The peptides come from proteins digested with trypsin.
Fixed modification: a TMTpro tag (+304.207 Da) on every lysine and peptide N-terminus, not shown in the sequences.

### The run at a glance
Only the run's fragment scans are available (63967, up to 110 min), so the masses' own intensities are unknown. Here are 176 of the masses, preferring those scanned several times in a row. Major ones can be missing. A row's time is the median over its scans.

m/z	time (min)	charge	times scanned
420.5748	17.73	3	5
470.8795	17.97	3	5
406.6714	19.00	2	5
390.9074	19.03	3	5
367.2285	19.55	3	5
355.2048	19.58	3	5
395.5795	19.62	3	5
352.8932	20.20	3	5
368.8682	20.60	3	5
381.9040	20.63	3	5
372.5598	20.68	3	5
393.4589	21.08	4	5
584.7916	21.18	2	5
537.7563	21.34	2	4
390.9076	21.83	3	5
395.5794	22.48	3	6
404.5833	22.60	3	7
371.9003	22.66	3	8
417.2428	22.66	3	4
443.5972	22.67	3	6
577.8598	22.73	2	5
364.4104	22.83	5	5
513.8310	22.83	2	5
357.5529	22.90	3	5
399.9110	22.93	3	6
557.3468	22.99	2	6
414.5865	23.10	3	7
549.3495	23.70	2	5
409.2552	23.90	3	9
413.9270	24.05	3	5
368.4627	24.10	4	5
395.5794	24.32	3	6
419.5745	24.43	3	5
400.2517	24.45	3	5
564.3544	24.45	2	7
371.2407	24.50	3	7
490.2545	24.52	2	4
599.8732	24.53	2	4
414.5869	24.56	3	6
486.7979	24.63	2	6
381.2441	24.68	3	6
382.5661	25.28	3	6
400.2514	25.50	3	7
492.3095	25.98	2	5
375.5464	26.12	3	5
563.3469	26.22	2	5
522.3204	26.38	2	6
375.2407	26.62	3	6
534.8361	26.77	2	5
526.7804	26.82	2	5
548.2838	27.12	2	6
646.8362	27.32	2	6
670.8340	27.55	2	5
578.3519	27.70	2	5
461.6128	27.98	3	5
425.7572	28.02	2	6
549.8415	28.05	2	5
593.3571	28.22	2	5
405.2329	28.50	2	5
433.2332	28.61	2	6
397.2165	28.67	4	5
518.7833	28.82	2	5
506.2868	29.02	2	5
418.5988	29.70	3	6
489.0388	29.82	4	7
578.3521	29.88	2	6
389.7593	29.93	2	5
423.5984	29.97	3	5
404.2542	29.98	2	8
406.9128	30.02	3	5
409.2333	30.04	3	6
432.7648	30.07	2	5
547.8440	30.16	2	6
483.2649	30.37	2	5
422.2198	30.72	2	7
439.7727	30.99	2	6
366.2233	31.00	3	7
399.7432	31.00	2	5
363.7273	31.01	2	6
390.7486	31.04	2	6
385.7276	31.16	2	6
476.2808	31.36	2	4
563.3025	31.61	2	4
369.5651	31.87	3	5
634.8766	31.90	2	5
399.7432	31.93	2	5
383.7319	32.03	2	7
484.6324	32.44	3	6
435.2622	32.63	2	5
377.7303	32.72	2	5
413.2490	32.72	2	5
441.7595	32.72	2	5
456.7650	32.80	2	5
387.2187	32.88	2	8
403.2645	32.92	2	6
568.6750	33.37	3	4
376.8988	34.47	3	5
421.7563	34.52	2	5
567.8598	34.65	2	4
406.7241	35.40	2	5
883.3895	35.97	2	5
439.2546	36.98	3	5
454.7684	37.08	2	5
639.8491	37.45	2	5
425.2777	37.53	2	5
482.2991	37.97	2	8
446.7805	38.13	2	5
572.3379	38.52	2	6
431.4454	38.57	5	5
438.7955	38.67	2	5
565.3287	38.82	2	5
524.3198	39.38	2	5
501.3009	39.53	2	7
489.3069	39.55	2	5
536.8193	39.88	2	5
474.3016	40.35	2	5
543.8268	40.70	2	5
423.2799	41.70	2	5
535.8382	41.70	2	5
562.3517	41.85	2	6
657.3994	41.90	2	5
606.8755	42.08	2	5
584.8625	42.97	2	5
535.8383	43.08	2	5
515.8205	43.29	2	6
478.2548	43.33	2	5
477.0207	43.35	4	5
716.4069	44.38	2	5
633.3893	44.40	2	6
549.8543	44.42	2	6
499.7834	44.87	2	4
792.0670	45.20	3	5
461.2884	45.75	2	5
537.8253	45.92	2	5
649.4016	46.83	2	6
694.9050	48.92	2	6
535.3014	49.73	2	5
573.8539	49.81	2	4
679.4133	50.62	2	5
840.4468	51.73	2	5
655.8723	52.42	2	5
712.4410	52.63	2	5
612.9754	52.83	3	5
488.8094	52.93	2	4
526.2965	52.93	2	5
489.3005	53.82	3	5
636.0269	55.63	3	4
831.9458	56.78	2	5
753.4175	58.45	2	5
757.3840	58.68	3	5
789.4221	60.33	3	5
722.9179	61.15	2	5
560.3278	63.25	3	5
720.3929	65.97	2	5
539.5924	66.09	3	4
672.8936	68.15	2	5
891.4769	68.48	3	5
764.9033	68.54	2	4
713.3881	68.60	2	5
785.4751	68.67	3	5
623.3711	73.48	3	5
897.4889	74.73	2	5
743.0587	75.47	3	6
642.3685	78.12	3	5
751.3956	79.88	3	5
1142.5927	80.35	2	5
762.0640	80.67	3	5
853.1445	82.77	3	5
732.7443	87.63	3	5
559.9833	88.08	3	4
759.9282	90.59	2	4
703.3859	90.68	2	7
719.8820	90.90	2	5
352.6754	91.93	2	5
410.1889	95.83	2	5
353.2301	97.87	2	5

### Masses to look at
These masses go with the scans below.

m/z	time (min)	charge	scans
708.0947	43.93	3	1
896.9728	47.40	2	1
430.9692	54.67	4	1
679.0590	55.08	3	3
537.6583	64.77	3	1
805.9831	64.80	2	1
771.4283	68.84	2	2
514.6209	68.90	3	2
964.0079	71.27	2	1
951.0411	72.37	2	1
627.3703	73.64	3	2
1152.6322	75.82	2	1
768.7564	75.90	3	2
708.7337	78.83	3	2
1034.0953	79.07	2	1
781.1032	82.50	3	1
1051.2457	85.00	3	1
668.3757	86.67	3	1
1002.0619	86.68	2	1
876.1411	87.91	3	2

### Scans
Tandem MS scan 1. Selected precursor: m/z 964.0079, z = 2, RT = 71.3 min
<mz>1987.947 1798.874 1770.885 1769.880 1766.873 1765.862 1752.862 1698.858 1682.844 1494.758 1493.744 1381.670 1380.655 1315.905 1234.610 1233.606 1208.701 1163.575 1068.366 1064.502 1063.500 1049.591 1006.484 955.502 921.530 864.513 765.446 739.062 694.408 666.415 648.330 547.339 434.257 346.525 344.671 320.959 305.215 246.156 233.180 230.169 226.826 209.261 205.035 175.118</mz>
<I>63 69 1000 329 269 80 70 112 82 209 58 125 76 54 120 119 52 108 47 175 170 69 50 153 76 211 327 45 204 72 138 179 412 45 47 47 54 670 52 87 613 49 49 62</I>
Peptide matches:
#1 ELFAVGQTESSLDAR [0.99]
Annotated peaks: 175.12 (y1), 246.16 (y2), 305.22 (intact tag), 434.26 (b1), 547.34 (b2), 648.33 (y6), 666.42 (a3), 694.41 (b3), 765.45 (b4), 864.51 (b5), 921.53 (b6), 1006.48 (y9), 1049.59 (b7), 1063.50 (y10), 1064.50 (y10 M+1), 1233.61 (y12), 1234.61 (y12 M+1), 1493.74 (y14)

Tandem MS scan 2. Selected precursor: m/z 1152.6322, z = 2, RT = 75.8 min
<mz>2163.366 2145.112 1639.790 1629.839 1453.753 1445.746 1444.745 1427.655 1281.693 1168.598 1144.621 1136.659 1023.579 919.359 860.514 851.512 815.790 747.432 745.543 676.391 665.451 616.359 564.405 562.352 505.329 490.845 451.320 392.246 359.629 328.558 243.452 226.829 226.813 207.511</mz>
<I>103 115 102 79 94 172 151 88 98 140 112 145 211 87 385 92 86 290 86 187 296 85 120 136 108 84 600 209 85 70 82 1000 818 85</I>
Peptide matches:
#1 SLGNAIYLSDDADTIK [0.99]
Annotated peaks: 392.25 (b1), 451.32 (y1), 505.33 (b2), 562.35 (b3), 564.41 (y2), 665.45 (y3), 676.39 (b4), 747.43 (b5), 851.51 (y5), 860.51 (b6), 1023.58 (b7), 1136.66 (b8), 1168.60 (y8), 1281.69 (y9), 1444.75 (y10), 1445.75 (y10 M+1), 1453.75 (b11)

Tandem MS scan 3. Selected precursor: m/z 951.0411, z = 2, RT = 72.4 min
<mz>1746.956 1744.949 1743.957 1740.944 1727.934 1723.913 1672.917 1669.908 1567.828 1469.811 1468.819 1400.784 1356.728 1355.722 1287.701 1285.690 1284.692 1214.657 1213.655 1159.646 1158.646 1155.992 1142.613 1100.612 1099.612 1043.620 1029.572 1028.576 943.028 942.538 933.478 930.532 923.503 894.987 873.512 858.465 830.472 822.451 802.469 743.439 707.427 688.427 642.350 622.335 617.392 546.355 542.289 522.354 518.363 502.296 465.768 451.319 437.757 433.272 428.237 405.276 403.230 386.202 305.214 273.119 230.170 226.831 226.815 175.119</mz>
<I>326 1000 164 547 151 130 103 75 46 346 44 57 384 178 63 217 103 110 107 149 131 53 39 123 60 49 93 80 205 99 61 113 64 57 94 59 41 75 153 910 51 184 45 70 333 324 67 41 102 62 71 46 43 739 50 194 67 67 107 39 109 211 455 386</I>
Peptide matches:
#1 QIAANAGLDGAIVLDR [0.99]
Annotated peaks: 175.12 (y1), 273.12 (y2-NH3), 305.21 (intact tag), 386.20 (y3-NH3), 403.23 (y3), 405.28 (a1), 433.27 (b1), 502.30 (y4), 518.36 (a2), 546.36 (b2), 617.39 (b3), 688.43 (b4), 743.44 (y7), 802.47 (b5), 858.47 (y8), 873.51 (b6), 930.53 (b7), 942.54 (p-NH3^2), 1028.58 (y10), 1029.57 (y10 M+1), 1043.62 (b8), 1099.61 (y11), 1158.65 (b9), 1159.65 (b9 M+1), 1213.66 (y12), 1214.66 (y12 M+1), 1284.69 (y13), 1355.72 (y14), 1468.82 (y15)

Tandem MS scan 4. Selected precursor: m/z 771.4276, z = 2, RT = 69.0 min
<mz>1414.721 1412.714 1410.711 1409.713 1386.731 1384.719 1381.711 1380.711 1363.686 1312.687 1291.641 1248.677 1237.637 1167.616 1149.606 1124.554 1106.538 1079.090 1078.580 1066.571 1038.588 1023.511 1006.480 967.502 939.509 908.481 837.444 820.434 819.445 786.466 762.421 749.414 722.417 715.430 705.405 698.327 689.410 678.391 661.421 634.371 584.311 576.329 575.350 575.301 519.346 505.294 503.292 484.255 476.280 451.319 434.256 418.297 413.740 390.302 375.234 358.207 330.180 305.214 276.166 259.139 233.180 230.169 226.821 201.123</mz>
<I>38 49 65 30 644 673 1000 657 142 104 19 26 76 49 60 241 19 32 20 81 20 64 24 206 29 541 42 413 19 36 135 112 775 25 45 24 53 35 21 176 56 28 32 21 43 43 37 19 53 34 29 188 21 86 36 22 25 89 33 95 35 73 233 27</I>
Peptide matches:
#1 LTDADFVTVTR [0.99]
Annotated peaks: 201.12 (internal VT), 259.14 (y2-NH3), 276.17 (y2), 305.21 (intact tag), 358.21 (y3-NH3), 375.23 (y3), 390.30 (a1), 418.30 (b1), 476.28 (y4), 519.35 (b2), 575.35 (y5), 634.37 (b3), 705.41 (b4), 722.42 (y6), 762.42 (p-H2O^2), 820.43 (b5), 837.44 (y7), 908.48 (y8), 939.51 (a6), 967.50 (b6), 1006.48 (y9-NH3), 1023.51 (y9), 1066.57 (b7), 1106.54 (y10-H2O), 1124.55 (y10), 1149.61 (b8-H2O), 1167.62 (b8), 1248.68 (b9-H2O)

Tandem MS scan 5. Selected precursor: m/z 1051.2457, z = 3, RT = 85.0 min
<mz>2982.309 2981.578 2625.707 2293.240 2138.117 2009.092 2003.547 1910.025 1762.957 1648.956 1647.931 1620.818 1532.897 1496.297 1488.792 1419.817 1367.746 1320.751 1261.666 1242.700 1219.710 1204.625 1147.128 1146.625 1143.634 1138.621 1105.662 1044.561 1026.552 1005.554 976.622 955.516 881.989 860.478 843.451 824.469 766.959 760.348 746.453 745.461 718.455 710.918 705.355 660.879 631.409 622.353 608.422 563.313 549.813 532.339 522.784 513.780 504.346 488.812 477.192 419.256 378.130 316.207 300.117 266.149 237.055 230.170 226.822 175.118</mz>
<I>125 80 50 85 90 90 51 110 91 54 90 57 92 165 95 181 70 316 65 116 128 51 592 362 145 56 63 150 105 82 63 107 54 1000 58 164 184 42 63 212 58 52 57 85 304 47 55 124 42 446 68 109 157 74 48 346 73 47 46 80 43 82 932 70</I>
Peptide matches:
#1 NIVNDPSVVFDDIVTNEQIQKR [0.99]
Annotated peaks: 175.12 (y1), 300.12 (internal DPS), 378.13 (internal FDD), 419.26 (b1), 488.81 (y5^2), 504.35 (a2), 532.34 (b2), 631.41 (b3), 660.88 (y8^2), 718.46 (y3-NH3), 766.96 (y10^2), 824.47 (y11^2), 843.45 (b5-NH3), 860.48 (b5), 881.99 (y12^2), 955.52 (y13^2), 976.62 (y5), 1026.55 (b7-H2O), 1044.56 (b7), 1105.66 (y6), 1143.63 (b8), 1146.63 (y17^2), 1147.13 (y17^2 M+1), 1219.71 (y7), 1242.70 (b9), 1320.75 (y8), 1419.82 (y9), 1532.90 (y10), 1647.93 (y11), 1762.96 (y12), 1910.03 (y13), 2009.09 (y14)

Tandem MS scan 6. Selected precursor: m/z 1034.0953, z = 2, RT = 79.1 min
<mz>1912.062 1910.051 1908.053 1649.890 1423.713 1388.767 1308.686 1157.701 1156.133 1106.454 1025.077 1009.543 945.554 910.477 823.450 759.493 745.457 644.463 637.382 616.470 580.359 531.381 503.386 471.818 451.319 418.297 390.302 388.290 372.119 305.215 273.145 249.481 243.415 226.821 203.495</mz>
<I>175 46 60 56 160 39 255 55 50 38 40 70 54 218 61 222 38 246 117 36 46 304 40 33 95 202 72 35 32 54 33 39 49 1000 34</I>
Peptide matches:
#1 LLIN[Deamidated]GELVSGEGEK [0.99]
Annotated peaks: 305.22 (intact tag), 390.30 (a1), 418.30 (b1), 451.32 (y1), 503.39 (a2), 531.38 (b2), 580.36 (y2), 616.47 (a3), 637.38 (y3), 644.46 (b3), 759.49 (b4), 823.45 (y5), 910.48 (y6), 945.55 (b6), 1009.54 (y7), 1025.08 (p-H2O^2), 1157.70 (b8), 1308.69 (y10), 1423.71 (y11), 1649.89 (y13)

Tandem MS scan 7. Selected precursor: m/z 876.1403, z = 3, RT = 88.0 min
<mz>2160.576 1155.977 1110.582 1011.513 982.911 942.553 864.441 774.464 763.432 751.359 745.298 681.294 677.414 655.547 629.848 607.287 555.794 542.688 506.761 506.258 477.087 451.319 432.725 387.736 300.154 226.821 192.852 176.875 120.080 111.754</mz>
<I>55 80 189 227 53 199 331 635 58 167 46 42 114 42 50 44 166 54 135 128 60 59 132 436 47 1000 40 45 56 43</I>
Peptide matches:
#1 MGEEIFVAEQFVPAPPEK [0.90]
Annotated peaks: 120.08 (immonium F), 300.15 (internal VAE), 387.74 (y4^2), 451.32 (y1), 677.41 (y3), 751.36 (b4), 774.46 (y4), 864.44 (b5), 942.55 (y6), 1011.51 (b6), 1110.58 (b7)

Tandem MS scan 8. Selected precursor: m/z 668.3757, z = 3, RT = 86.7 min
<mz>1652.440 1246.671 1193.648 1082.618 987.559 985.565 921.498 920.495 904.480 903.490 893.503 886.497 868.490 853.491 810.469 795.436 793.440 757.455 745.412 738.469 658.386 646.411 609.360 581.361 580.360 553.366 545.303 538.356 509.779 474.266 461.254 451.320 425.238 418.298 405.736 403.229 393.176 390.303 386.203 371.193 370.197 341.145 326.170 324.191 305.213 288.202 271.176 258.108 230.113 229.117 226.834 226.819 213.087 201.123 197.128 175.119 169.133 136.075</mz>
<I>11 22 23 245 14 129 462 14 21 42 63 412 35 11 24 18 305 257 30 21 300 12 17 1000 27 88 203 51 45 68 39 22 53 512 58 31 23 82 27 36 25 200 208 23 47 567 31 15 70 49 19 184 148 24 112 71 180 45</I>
Peptide matches:
#1 LYPDQPVEVLAADLR [0.99]
Annotated peaks: 136.08 (immonium Y), 169.13 (internal PV-CO), 175.12 (y1), 197.13 (internal PV), 201.12 (internal VE-CO), 213.09 (internal PD), 229.12 (internal VE), 258.11 (internal AAD), 271.18 (y2-NH3), 288.20 (y2), 305.21 (intact tag), 326.17 (internal PVE), 341.15 (internal PDQ), 371.19 (internal LAAD), 386.20 (y3-NH3), 390.30 (a1), 403.23 (y3), 418.30 (b1), 425.24 (internal PVEV), 474.27 (y4), 545.30 (y5), 553.37 (a2), 581.36 (b2), 609.36 (internal PVEVLA), 658.39 (y6), 757.46 (y7), 793.44 (b4), 868.49 (y8-H2O), 886.50 (y8), 893.50 (a5), 903.49 (b5-H2O), 904.48 (b5-NH3), 921.50 (b5), 985.57 (y9), 1082.62 (y10), 1193.65 (y11-NH3), 1246.67 (b8)

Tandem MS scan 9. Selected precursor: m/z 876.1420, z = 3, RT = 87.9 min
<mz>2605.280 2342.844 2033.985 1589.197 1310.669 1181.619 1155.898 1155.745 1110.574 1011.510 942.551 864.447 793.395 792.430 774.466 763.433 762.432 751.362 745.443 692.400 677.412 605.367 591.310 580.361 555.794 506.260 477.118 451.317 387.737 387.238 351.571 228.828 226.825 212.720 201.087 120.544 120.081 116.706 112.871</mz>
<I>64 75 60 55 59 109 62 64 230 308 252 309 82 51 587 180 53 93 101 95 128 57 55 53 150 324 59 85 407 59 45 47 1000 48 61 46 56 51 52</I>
Same precursor as scan 7 and at about the same time. Recurring here: scan 7's b5, b6, b7, y1, y3, y4, y4^2 and y6.
Peptide matches:
#1 MGEEIFVAEQFVPAPPEK [0.99]
Annotated peaks: 120.08 (immonium F), 201.09 (internal AE), 387.74 (y4^2), 451.32 (y1), 580.36 (y2), 677.41 (y3), 751.36 (b4), 774.47 (y4), 864.45 (b5), 942.55 (y6), 1011.51 (b6), 1110.57 (b7), 1181.62 (b8), 1310.67 (b9)

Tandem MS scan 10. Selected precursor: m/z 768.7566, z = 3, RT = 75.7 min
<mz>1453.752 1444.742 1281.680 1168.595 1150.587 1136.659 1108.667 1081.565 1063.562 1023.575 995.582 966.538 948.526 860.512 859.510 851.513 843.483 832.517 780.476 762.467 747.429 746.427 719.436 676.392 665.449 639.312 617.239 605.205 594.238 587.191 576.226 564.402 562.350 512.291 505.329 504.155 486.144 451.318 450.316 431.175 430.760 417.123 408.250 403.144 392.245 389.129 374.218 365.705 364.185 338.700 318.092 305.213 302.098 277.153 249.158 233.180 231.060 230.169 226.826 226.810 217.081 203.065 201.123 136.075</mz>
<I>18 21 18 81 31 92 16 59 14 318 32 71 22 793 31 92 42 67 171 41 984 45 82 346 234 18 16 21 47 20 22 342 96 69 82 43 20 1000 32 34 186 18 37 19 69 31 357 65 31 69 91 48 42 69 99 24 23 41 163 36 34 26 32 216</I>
The same neutral mass as scan 2, in a different charge state and at about the same time. Shared peaks include that scan's b11, y1, y2, y3, y5, y8, y9 and y10.
Peptide matches:
#1 SLGNAIYLSDDADTIK [0.99]
Annotated peaks: 136.08 (immonium Y), 201.12 (internal LS), 203.07 (internal SD), 217.08 (internal DT), 231.06 (internal DD), 249.16 (internal IY-CO), 277.15 (internal IY), 302.10 (internal DDA), 305.21 (intact tag), 318.09 (internal SDD), 364.19 (internal YLS), 389.13 (internal SDDA), 392.25 (b1), 403.14 (internal DADT), 417.12 (internal DDAD), 431.18 (internal LSDD), 451.32 (y1), 505.33 (b2), 562.35 (b3), 564.40 (y2), 665.45 (y3), 676.39 (b4), 719.44 (a5), 747.43 (b5), 762.47 (y4-H2O), 780.48 (y4), 832.52 (a6), 843.48 (b6-NH3), 851.51 (y5), 860.51 (b6), 948.53 (y6-H2O), 966.54 (y6), 995.58 (a7), 1023.58 (b7), 1063.56 (y7-H2O), 1081.57 (y7), 1108.67 (a8), 1136.66 (b8), 1150.59 (y8-H2O), 1168.60 (y8), 1281.68 (y9), 1444.74 (y10), 1453.75 (b11)

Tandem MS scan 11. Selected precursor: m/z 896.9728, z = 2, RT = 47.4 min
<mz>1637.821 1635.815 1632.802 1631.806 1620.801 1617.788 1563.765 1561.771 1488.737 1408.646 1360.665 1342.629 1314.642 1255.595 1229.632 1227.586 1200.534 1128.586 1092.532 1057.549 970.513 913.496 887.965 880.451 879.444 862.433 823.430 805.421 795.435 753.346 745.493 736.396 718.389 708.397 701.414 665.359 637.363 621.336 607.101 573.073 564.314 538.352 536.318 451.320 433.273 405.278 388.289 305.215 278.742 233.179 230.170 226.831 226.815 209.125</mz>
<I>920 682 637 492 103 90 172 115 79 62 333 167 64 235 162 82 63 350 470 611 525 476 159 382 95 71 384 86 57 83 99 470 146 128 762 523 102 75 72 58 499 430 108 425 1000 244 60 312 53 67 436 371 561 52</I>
Peptide matches:
#1 QMTASGPDYSK [0.99]
Annotated peaks: 305.22 (intact tag), 405.28 (a1), 433.27 (b1), 451.32 (y1), 536.32 (a2), 538.35 (y2), 564.31 (b2), 637.36 (a3), 665.36 (b3), 701.41 (y3), 718.39 (b4-H2O), 736.40 (b4), 795.44 (a5), 805.42 (b5-H2O), 823.43 (b5), 862.43 (b6-H2O), 880.45 (b6), 887.97 (p-H2O^2), 913.50 (y5), 970.51 (y6), 1057.55 (y7), 1092.53 (b8), 1128.59 (y8), 1229.63 (y9), 1255.60 (b9), 1342.63 (b10), 1360.67 (y10)

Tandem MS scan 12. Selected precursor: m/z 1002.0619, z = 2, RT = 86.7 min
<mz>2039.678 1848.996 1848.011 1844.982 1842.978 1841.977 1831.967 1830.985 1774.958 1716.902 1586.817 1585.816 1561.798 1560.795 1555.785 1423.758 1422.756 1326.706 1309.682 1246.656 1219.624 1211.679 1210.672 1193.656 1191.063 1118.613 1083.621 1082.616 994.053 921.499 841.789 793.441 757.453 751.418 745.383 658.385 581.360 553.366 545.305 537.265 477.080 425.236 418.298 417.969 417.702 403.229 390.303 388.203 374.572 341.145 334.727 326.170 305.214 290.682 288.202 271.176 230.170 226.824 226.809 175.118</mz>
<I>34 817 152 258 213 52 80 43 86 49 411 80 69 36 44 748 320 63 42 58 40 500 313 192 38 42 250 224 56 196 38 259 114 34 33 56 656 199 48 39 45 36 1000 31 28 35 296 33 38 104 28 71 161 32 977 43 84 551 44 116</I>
The same neutral mass as scan 8, at another charge and at about the same time. The peaks in common include that scan's b8, y1, y2, y3, y5, y6, y7 and y10.
Peptide matches:
#1 LYPDQPVEVLAADLR [0.99]
Annotated peaks: 175.12 (y1), 271.18 (y2-NH3), 288.20 (y2), 305.21 (intact tag), 326.17 (internal PVE), 341.15 (internal PDQ), 390.30 (a1), 403.23 (y3), 418.30 (b1), 425.24 (internal PVEV), 537.27 (internal PDQPV), 545.31 (y5), 553.37 (a2), 581.36 (b2), 658.39 (y6), 757.45 (y7), 793.44 (b4), 921.50 (b5), 1082.62 (y10), 1083.62 (y10 M+1), 1193.66 (y11-NH3), 1210.67 (y11), 1246.66 (b8), 1422.76 (y13), 1585.82 (y14)

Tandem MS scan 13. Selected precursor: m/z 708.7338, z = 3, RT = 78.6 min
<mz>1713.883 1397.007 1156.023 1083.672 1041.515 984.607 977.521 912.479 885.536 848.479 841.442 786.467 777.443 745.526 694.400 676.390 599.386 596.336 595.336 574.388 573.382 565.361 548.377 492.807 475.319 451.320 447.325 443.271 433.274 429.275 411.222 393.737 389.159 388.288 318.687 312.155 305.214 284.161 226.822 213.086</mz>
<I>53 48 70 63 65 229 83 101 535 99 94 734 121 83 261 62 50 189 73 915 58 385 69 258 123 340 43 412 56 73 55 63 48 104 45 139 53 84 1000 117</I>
Peptide matches:
#1 GLVPDVVVEAM[Oxidation]ENK [0.99]
Annotated peaks: 213.09 (internal PD), 305.21 (intact tag), 312.16 (internal VPD), 411.22 (internal VPDV), 447.33 (a2), 451.32 (y1), 475.32 (b2), 565.36 (y2), 574.39 (b3), 676.39 (y3-H2O), 694.40 (y3), 777.44 (y4-CH4SO), 786.47 (b5), 841.44 (y4), 848.48 (y5-CH4SO), 885.54 (b6), 912.48 (y5), 977.52 (y6-CH4SO), 984.61 (b7), 1041.52 (y6), 1083.67 (b8)

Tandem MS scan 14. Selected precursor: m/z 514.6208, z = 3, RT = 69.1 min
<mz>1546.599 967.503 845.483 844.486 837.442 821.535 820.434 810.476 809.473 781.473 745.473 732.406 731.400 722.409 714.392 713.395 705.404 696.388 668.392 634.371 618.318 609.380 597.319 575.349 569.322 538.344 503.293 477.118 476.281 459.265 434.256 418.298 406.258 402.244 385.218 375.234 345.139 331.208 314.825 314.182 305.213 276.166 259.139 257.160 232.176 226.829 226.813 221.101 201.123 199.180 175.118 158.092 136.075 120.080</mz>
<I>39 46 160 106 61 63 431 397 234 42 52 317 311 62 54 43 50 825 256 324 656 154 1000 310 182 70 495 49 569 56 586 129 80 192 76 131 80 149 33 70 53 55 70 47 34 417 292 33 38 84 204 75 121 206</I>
The same neutral mass as scan 4, at another charge and at about the same time. Shared peaks include scan 4's b4, b5, b6, y2, y3, y4, y5 and y7.
Peptide matches:
#1 LTDADFVTVTR [0.99]
Annotated peaks: 120.08 (immonium F), 158.09 (y1-NH3), 175.12 (y1), 259.14 (y2-NH3), 276.17 (y2), 305.21 (intact tag), 375.23 (y3), 418.30 (b1), 476.28 (y4), 575.35 (y5), 634.37 (b3), 705.40 (b4), 820.43 (b5), 837.44 (y7), 967.50 (b6)
Looks chimeric with: EYVLIDTAGVR [z=3] - 331.21 (y3), 402.24 (y4), 503.29 (y5), 597.32 (b2), 618.32 (y6), 696.39 (b3), 731.40 (y7), 809.47 (b4), 844.49 (y8)

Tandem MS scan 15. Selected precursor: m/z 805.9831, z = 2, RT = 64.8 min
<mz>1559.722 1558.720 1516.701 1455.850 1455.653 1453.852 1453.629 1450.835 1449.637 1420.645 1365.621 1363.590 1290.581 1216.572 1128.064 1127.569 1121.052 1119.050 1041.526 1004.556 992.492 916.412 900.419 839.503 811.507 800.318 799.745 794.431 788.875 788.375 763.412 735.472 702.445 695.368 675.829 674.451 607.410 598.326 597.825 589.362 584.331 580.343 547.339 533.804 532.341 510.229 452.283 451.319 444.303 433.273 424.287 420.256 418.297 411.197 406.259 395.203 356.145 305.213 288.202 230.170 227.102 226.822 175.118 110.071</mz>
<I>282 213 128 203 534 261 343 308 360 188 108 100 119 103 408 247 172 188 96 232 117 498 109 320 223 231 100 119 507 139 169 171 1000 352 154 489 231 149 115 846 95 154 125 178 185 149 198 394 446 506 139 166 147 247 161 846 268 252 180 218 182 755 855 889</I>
Peptide matches:
#1 LEESLQGVK [0.90]
Annotated peaks: 305.21 (intact tag), 418.30 (b1), 451.32 (y1), 547.34 (b2), 607.41 (y3), 735.47 (y4), 763.41 (b4), 1004.56 (b6)
Looks chimeric with: QVGLHPEEYSFYTDLRR [z=3] - 175.12 (y1), 444.30 (y3), 532.34 (b2), 589.36 (b3), 702.45 (b4), 839.50 (b5)

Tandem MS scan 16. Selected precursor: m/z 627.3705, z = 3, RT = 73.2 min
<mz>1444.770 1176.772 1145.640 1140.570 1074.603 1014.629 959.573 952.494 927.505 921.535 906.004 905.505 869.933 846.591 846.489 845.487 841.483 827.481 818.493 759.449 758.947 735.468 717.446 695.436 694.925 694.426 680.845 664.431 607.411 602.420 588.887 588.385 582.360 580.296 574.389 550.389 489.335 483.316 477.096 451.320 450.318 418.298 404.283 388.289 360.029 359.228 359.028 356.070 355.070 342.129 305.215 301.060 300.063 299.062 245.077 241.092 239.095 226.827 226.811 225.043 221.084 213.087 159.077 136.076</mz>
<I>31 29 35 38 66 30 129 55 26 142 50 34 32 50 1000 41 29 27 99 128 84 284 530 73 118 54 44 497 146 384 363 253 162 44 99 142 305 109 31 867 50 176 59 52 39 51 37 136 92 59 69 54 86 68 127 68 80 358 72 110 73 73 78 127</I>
Peptide matches:
#1 LALDEIN[Deamidated]AAGGVK [0.99]
Annotated peaks: 245.08 (internal DE), 305.22 (intact tag), 418.30 (b1), 451.32 (y1), 489.34 (b2), 550.39 (y2), 602.42 (b3), 607.41 (y3), 664.43 (y4), 717.45 (b4), 735.47 (y5), 818.49 (a5), 846.49 (b5), 921.54 (y7), 959.57 (b6), 1074.60 (b7), 1145.64 (b8)

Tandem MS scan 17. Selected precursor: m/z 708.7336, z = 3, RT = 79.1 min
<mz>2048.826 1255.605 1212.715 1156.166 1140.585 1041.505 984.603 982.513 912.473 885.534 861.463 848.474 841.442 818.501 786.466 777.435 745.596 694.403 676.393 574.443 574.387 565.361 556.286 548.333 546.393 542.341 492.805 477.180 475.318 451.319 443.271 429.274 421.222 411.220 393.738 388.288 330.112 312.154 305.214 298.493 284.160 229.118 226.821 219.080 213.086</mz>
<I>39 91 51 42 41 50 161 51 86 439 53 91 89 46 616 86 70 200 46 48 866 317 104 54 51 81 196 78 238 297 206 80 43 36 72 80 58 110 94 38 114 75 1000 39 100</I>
The same precursor as scan 13. The peaks in common include that scan's b5, b6, b7, y1, y2, y3, y4 and y5.
Peptide matches:
#1 GLVPDVVVEAM[Oxidation]ENK [0.99]
Annotated peaks: 213.09 (internal PD), 219.08 (internal AM[Oxidation]), 229.12 (internal VE), 305.21 (intact tag), 312.15 (internal VPD), 411.22 (internal VPDV), 421.22 (y4^2), 451.32 (y1), 475.32 (b2), 546.39 (a3), 548.33 (y2-NH3), 565.36 (y2), 574.39 (b3), 676.39 (y3-H2O), 694.40 (y3), 777.44 (y4-CH4SO), 786.47 (b5), 841.44 (y4), 848.47 (y5-CH4SO), 885.53 (b6), 912.47 (y5), 984.60 (b7), 1140.59 (y7), 1212.72 (b9)

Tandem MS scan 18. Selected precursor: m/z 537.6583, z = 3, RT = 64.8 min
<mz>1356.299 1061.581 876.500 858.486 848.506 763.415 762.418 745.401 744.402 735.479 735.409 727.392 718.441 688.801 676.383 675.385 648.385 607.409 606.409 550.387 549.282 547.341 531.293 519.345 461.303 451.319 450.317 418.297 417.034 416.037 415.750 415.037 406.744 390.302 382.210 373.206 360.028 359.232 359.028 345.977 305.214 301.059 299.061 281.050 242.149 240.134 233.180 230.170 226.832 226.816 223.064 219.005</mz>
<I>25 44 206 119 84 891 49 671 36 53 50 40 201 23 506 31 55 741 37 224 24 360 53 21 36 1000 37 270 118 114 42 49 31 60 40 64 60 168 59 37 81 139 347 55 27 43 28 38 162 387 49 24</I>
The same neutral mass as scan 15, at another charge and at about the same time. The peaks in common include that scan's b1, b2, b4, y1 and y3.
Peptide matches:
#1 LEESLQGVK [0.99]
Annotated peaks: 242.15 (internal LQ), 305.21 (intact tag), 390.30 (a1), 418.30 (b1), 451.32 (y1), 519.35 (a2), 547.34 (b2), 550.39 (y2), 607.41 (y3), 648.39 (a3), 676.38 (b3), 718.44 (y4-NH3), 745.40 (b4-H2O), 763.42 (b4), 848.51 (a5), 858.49 (b5-H2O), 876.50 (b5), 1061.58 (b7)

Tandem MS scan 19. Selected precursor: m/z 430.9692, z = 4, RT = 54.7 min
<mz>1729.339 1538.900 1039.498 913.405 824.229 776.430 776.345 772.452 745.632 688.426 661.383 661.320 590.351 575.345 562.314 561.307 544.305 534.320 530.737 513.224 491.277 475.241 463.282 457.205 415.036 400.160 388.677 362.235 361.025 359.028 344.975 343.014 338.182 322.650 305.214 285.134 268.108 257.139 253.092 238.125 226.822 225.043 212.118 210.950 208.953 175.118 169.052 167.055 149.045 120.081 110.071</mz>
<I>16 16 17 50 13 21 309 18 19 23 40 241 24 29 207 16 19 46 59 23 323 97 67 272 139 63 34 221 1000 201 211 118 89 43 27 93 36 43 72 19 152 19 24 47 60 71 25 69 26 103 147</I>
Peptide matches:
#1 GEAVFHDWHYR [0.99]
Annotated peaks: 110.07 (immonium H), 120.08 (immonium F), 175.12 (y1), 238.13 (y3^2), 253.09 (internal HD), 257.14 (internal FH-CO), 285.13 (internal FH), 305.21 (intact tag), 322.65 (y4-NH3^2), 338.18 (y2), 362.24 (b1), 388.68 (y5^2), 400.16 (internal FHD), 457.21 (y6^2), 463.28 (a2), 475.24 (y3), 491.28 (b2), 530.74 (y7^2), 534.32 (a3), 544.31 (b3-H2O), 562.31 (b3), 661.32 (y4), 661.38 (b4), 776.35 (y5), 913.41 (y6)

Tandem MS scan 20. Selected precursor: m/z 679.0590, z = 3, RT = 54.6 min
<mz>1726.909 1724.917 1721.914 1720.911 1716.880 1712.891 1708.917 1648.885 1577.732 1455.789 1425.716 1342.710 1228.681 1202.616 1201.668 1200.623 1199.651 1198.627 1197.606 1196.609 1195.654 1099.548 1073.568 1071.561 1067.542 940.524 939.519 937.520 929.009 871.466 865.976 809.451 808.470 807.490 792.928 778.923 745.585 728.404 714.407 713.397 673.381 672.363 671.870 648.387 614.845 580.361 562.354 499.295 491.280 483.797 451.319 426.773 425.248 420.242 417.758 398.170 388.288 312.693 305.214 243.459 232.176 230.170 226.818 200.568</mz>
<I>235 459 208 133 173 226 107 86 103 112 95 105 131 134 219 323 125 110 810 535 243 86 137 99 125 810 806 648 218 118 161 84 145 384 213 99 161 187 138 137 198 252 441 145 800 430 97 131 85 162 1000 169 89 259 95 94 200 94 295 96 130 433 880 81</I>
Peptide matches:
#1 DKNFDNIQ[Deamidated]K [0.99]
Annotated peaks: 305.21 (intact tag), 420.24 (b1), 426.77 (b2^2), 451.32 (y1), 483.80 (b3^2), 562.35 (y2-H2O), 580.36 (y2), 614.85 (b5^2), 671.87 (b6^2), 673.38 (p-NH3^3), 728.40 (b7^2), 792.93 (b8^2), 807.49 (y4), 808.47 (y8^2), 809.45 (internal KNFD), 1228.68 (b5), 1342.71 (b6), 1455.79 (b7)

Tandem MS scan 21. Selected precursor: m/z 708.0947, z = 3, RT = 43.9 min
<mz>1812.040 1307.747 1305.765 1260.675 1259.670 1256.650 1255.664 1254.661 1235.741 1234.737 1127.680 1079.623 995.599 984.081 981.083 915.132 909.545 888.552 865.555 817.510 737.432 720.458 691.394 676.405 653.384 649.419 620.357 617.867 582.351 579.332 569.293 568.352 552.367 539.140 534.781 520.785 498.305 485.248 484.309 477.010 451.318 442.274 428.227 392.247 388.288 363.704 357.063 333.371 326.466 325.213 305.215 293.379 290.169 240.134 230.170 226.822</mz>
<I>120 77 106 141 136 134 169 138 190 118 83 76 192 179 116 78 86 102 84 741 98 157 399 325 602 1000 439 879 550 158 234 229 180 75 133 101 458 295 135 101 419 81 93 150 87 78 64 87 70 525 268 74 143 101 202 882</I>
Peptide matches:
#1 KEEPAAAPAPTK [0.99]
Annotated peaks: 240.13 (internal PAA), 305.22 (intact tag), 325.21 (y3^2), 451.32 (y1), 498.31 (b3^2), 552.37 (y2), 582.35 (b5^2), 617.87 (b6^2), 649.42 (y3), 653.38 (b7^2), 720.46 (y4), 737.43 (b9^2), 817.51 (y5), 888.55 (y6), 995.60 (b3), 1127.68 (y9), 1234.74 (b6), 1305.77 (b7)

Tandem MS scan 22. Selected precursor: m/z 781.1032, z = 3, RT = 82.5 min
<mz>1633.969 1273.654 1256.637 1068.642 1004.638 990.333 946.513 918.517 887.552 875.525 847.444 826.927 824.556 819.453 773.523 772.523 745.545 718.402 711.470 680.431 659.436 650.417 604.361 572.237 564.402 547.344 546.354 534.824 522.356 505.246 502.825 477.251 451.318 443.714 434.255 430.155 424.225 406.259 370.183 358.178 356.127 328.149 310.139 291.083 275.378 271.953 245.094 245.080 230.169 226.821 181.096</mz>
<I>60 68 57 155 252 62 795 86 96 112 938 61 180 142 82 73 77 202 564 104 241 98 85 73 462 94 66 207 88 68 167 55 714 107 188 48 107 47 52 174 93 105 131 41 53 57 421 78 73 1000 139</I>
Peptide matches:
#1 ELGNEVPTEPM[Oxidation]IFLK [0.99]
Annotated peaks: 245.09 (internal PM[Oxidation]), 310.14 (internal PTE-H2O), 328.15 (internal PTE), 358.18 (internal PM[Oxidation]I), 406.26 (a1), 434.26 (b1), 451.32 (y1), 502.83 (y6-CH4SO^2), 505.25 (internal PM[Oxidation]IF), 534.82 (y6^2), 547.34 (b2), 564.40 (y2), 572.24 (internal PTEPM[Oxidation]), 604.36 (b3), 711.47 (y3), 718.40 (b4), 819.45 (a5), 824.56 (y4), 847.44 (b5), 918.52 (a6), 946.51 (b6), 1004.64 (y6-CH4SO), 1068.64 (y6), 1256.64 (b9-NH3), 1273.65 (b9)
Looks chimeric with: QLLLDQEQINADEVIMSPQQAK [z=4] - 522.36 (y2), 546.35 (b2), 650.42 (y3), 659.44 (b3), 772.52 (b4), 875.53 (y5), 887.55 (b5)

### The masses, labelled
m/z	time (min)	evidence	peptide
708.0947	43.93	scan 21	KEEPAAAPAPTK
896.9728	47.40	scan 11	QMTASGPDYSK
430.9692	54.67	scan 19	GEAVFHDWHYR
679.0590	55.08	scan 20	DKNFDNIQ[Deamidated]K
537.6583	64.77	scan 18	LEESLQGVK
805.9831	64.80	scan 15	LEESLQGVK
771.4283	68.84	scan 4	LTDADFVTVTR
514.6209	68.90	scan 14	LTDADFVTVTR
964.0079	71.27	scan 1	ELFAVGQTESSLDAR
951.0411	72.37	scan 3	QIAANAGLDGAIVLDR
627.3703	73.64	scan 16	LALDEIN[Deamidated]AAGGVK
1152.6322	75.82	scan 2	SLGNAIYLSDDADTIK
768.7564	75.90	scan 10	SLGNAIYLSDDADTIK
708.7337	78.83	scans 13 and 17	GLVPDVVVEAM[Oxidation]ENK
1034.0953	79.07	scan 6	LLIN[Deamidated]GELVSGEGEK
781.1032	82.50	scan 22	ELGNEVPTEPM[Oxidation]IFLK
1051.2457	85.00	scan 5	NIVNDPSVVFDDIVTNEQIQKR
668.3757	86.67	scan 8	LYPDQPVEVLAADLR
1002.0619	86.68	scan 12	LYPDQPVEVLAADLR
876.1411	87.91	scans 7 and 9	MGEEIFVAEQFVPAPPEK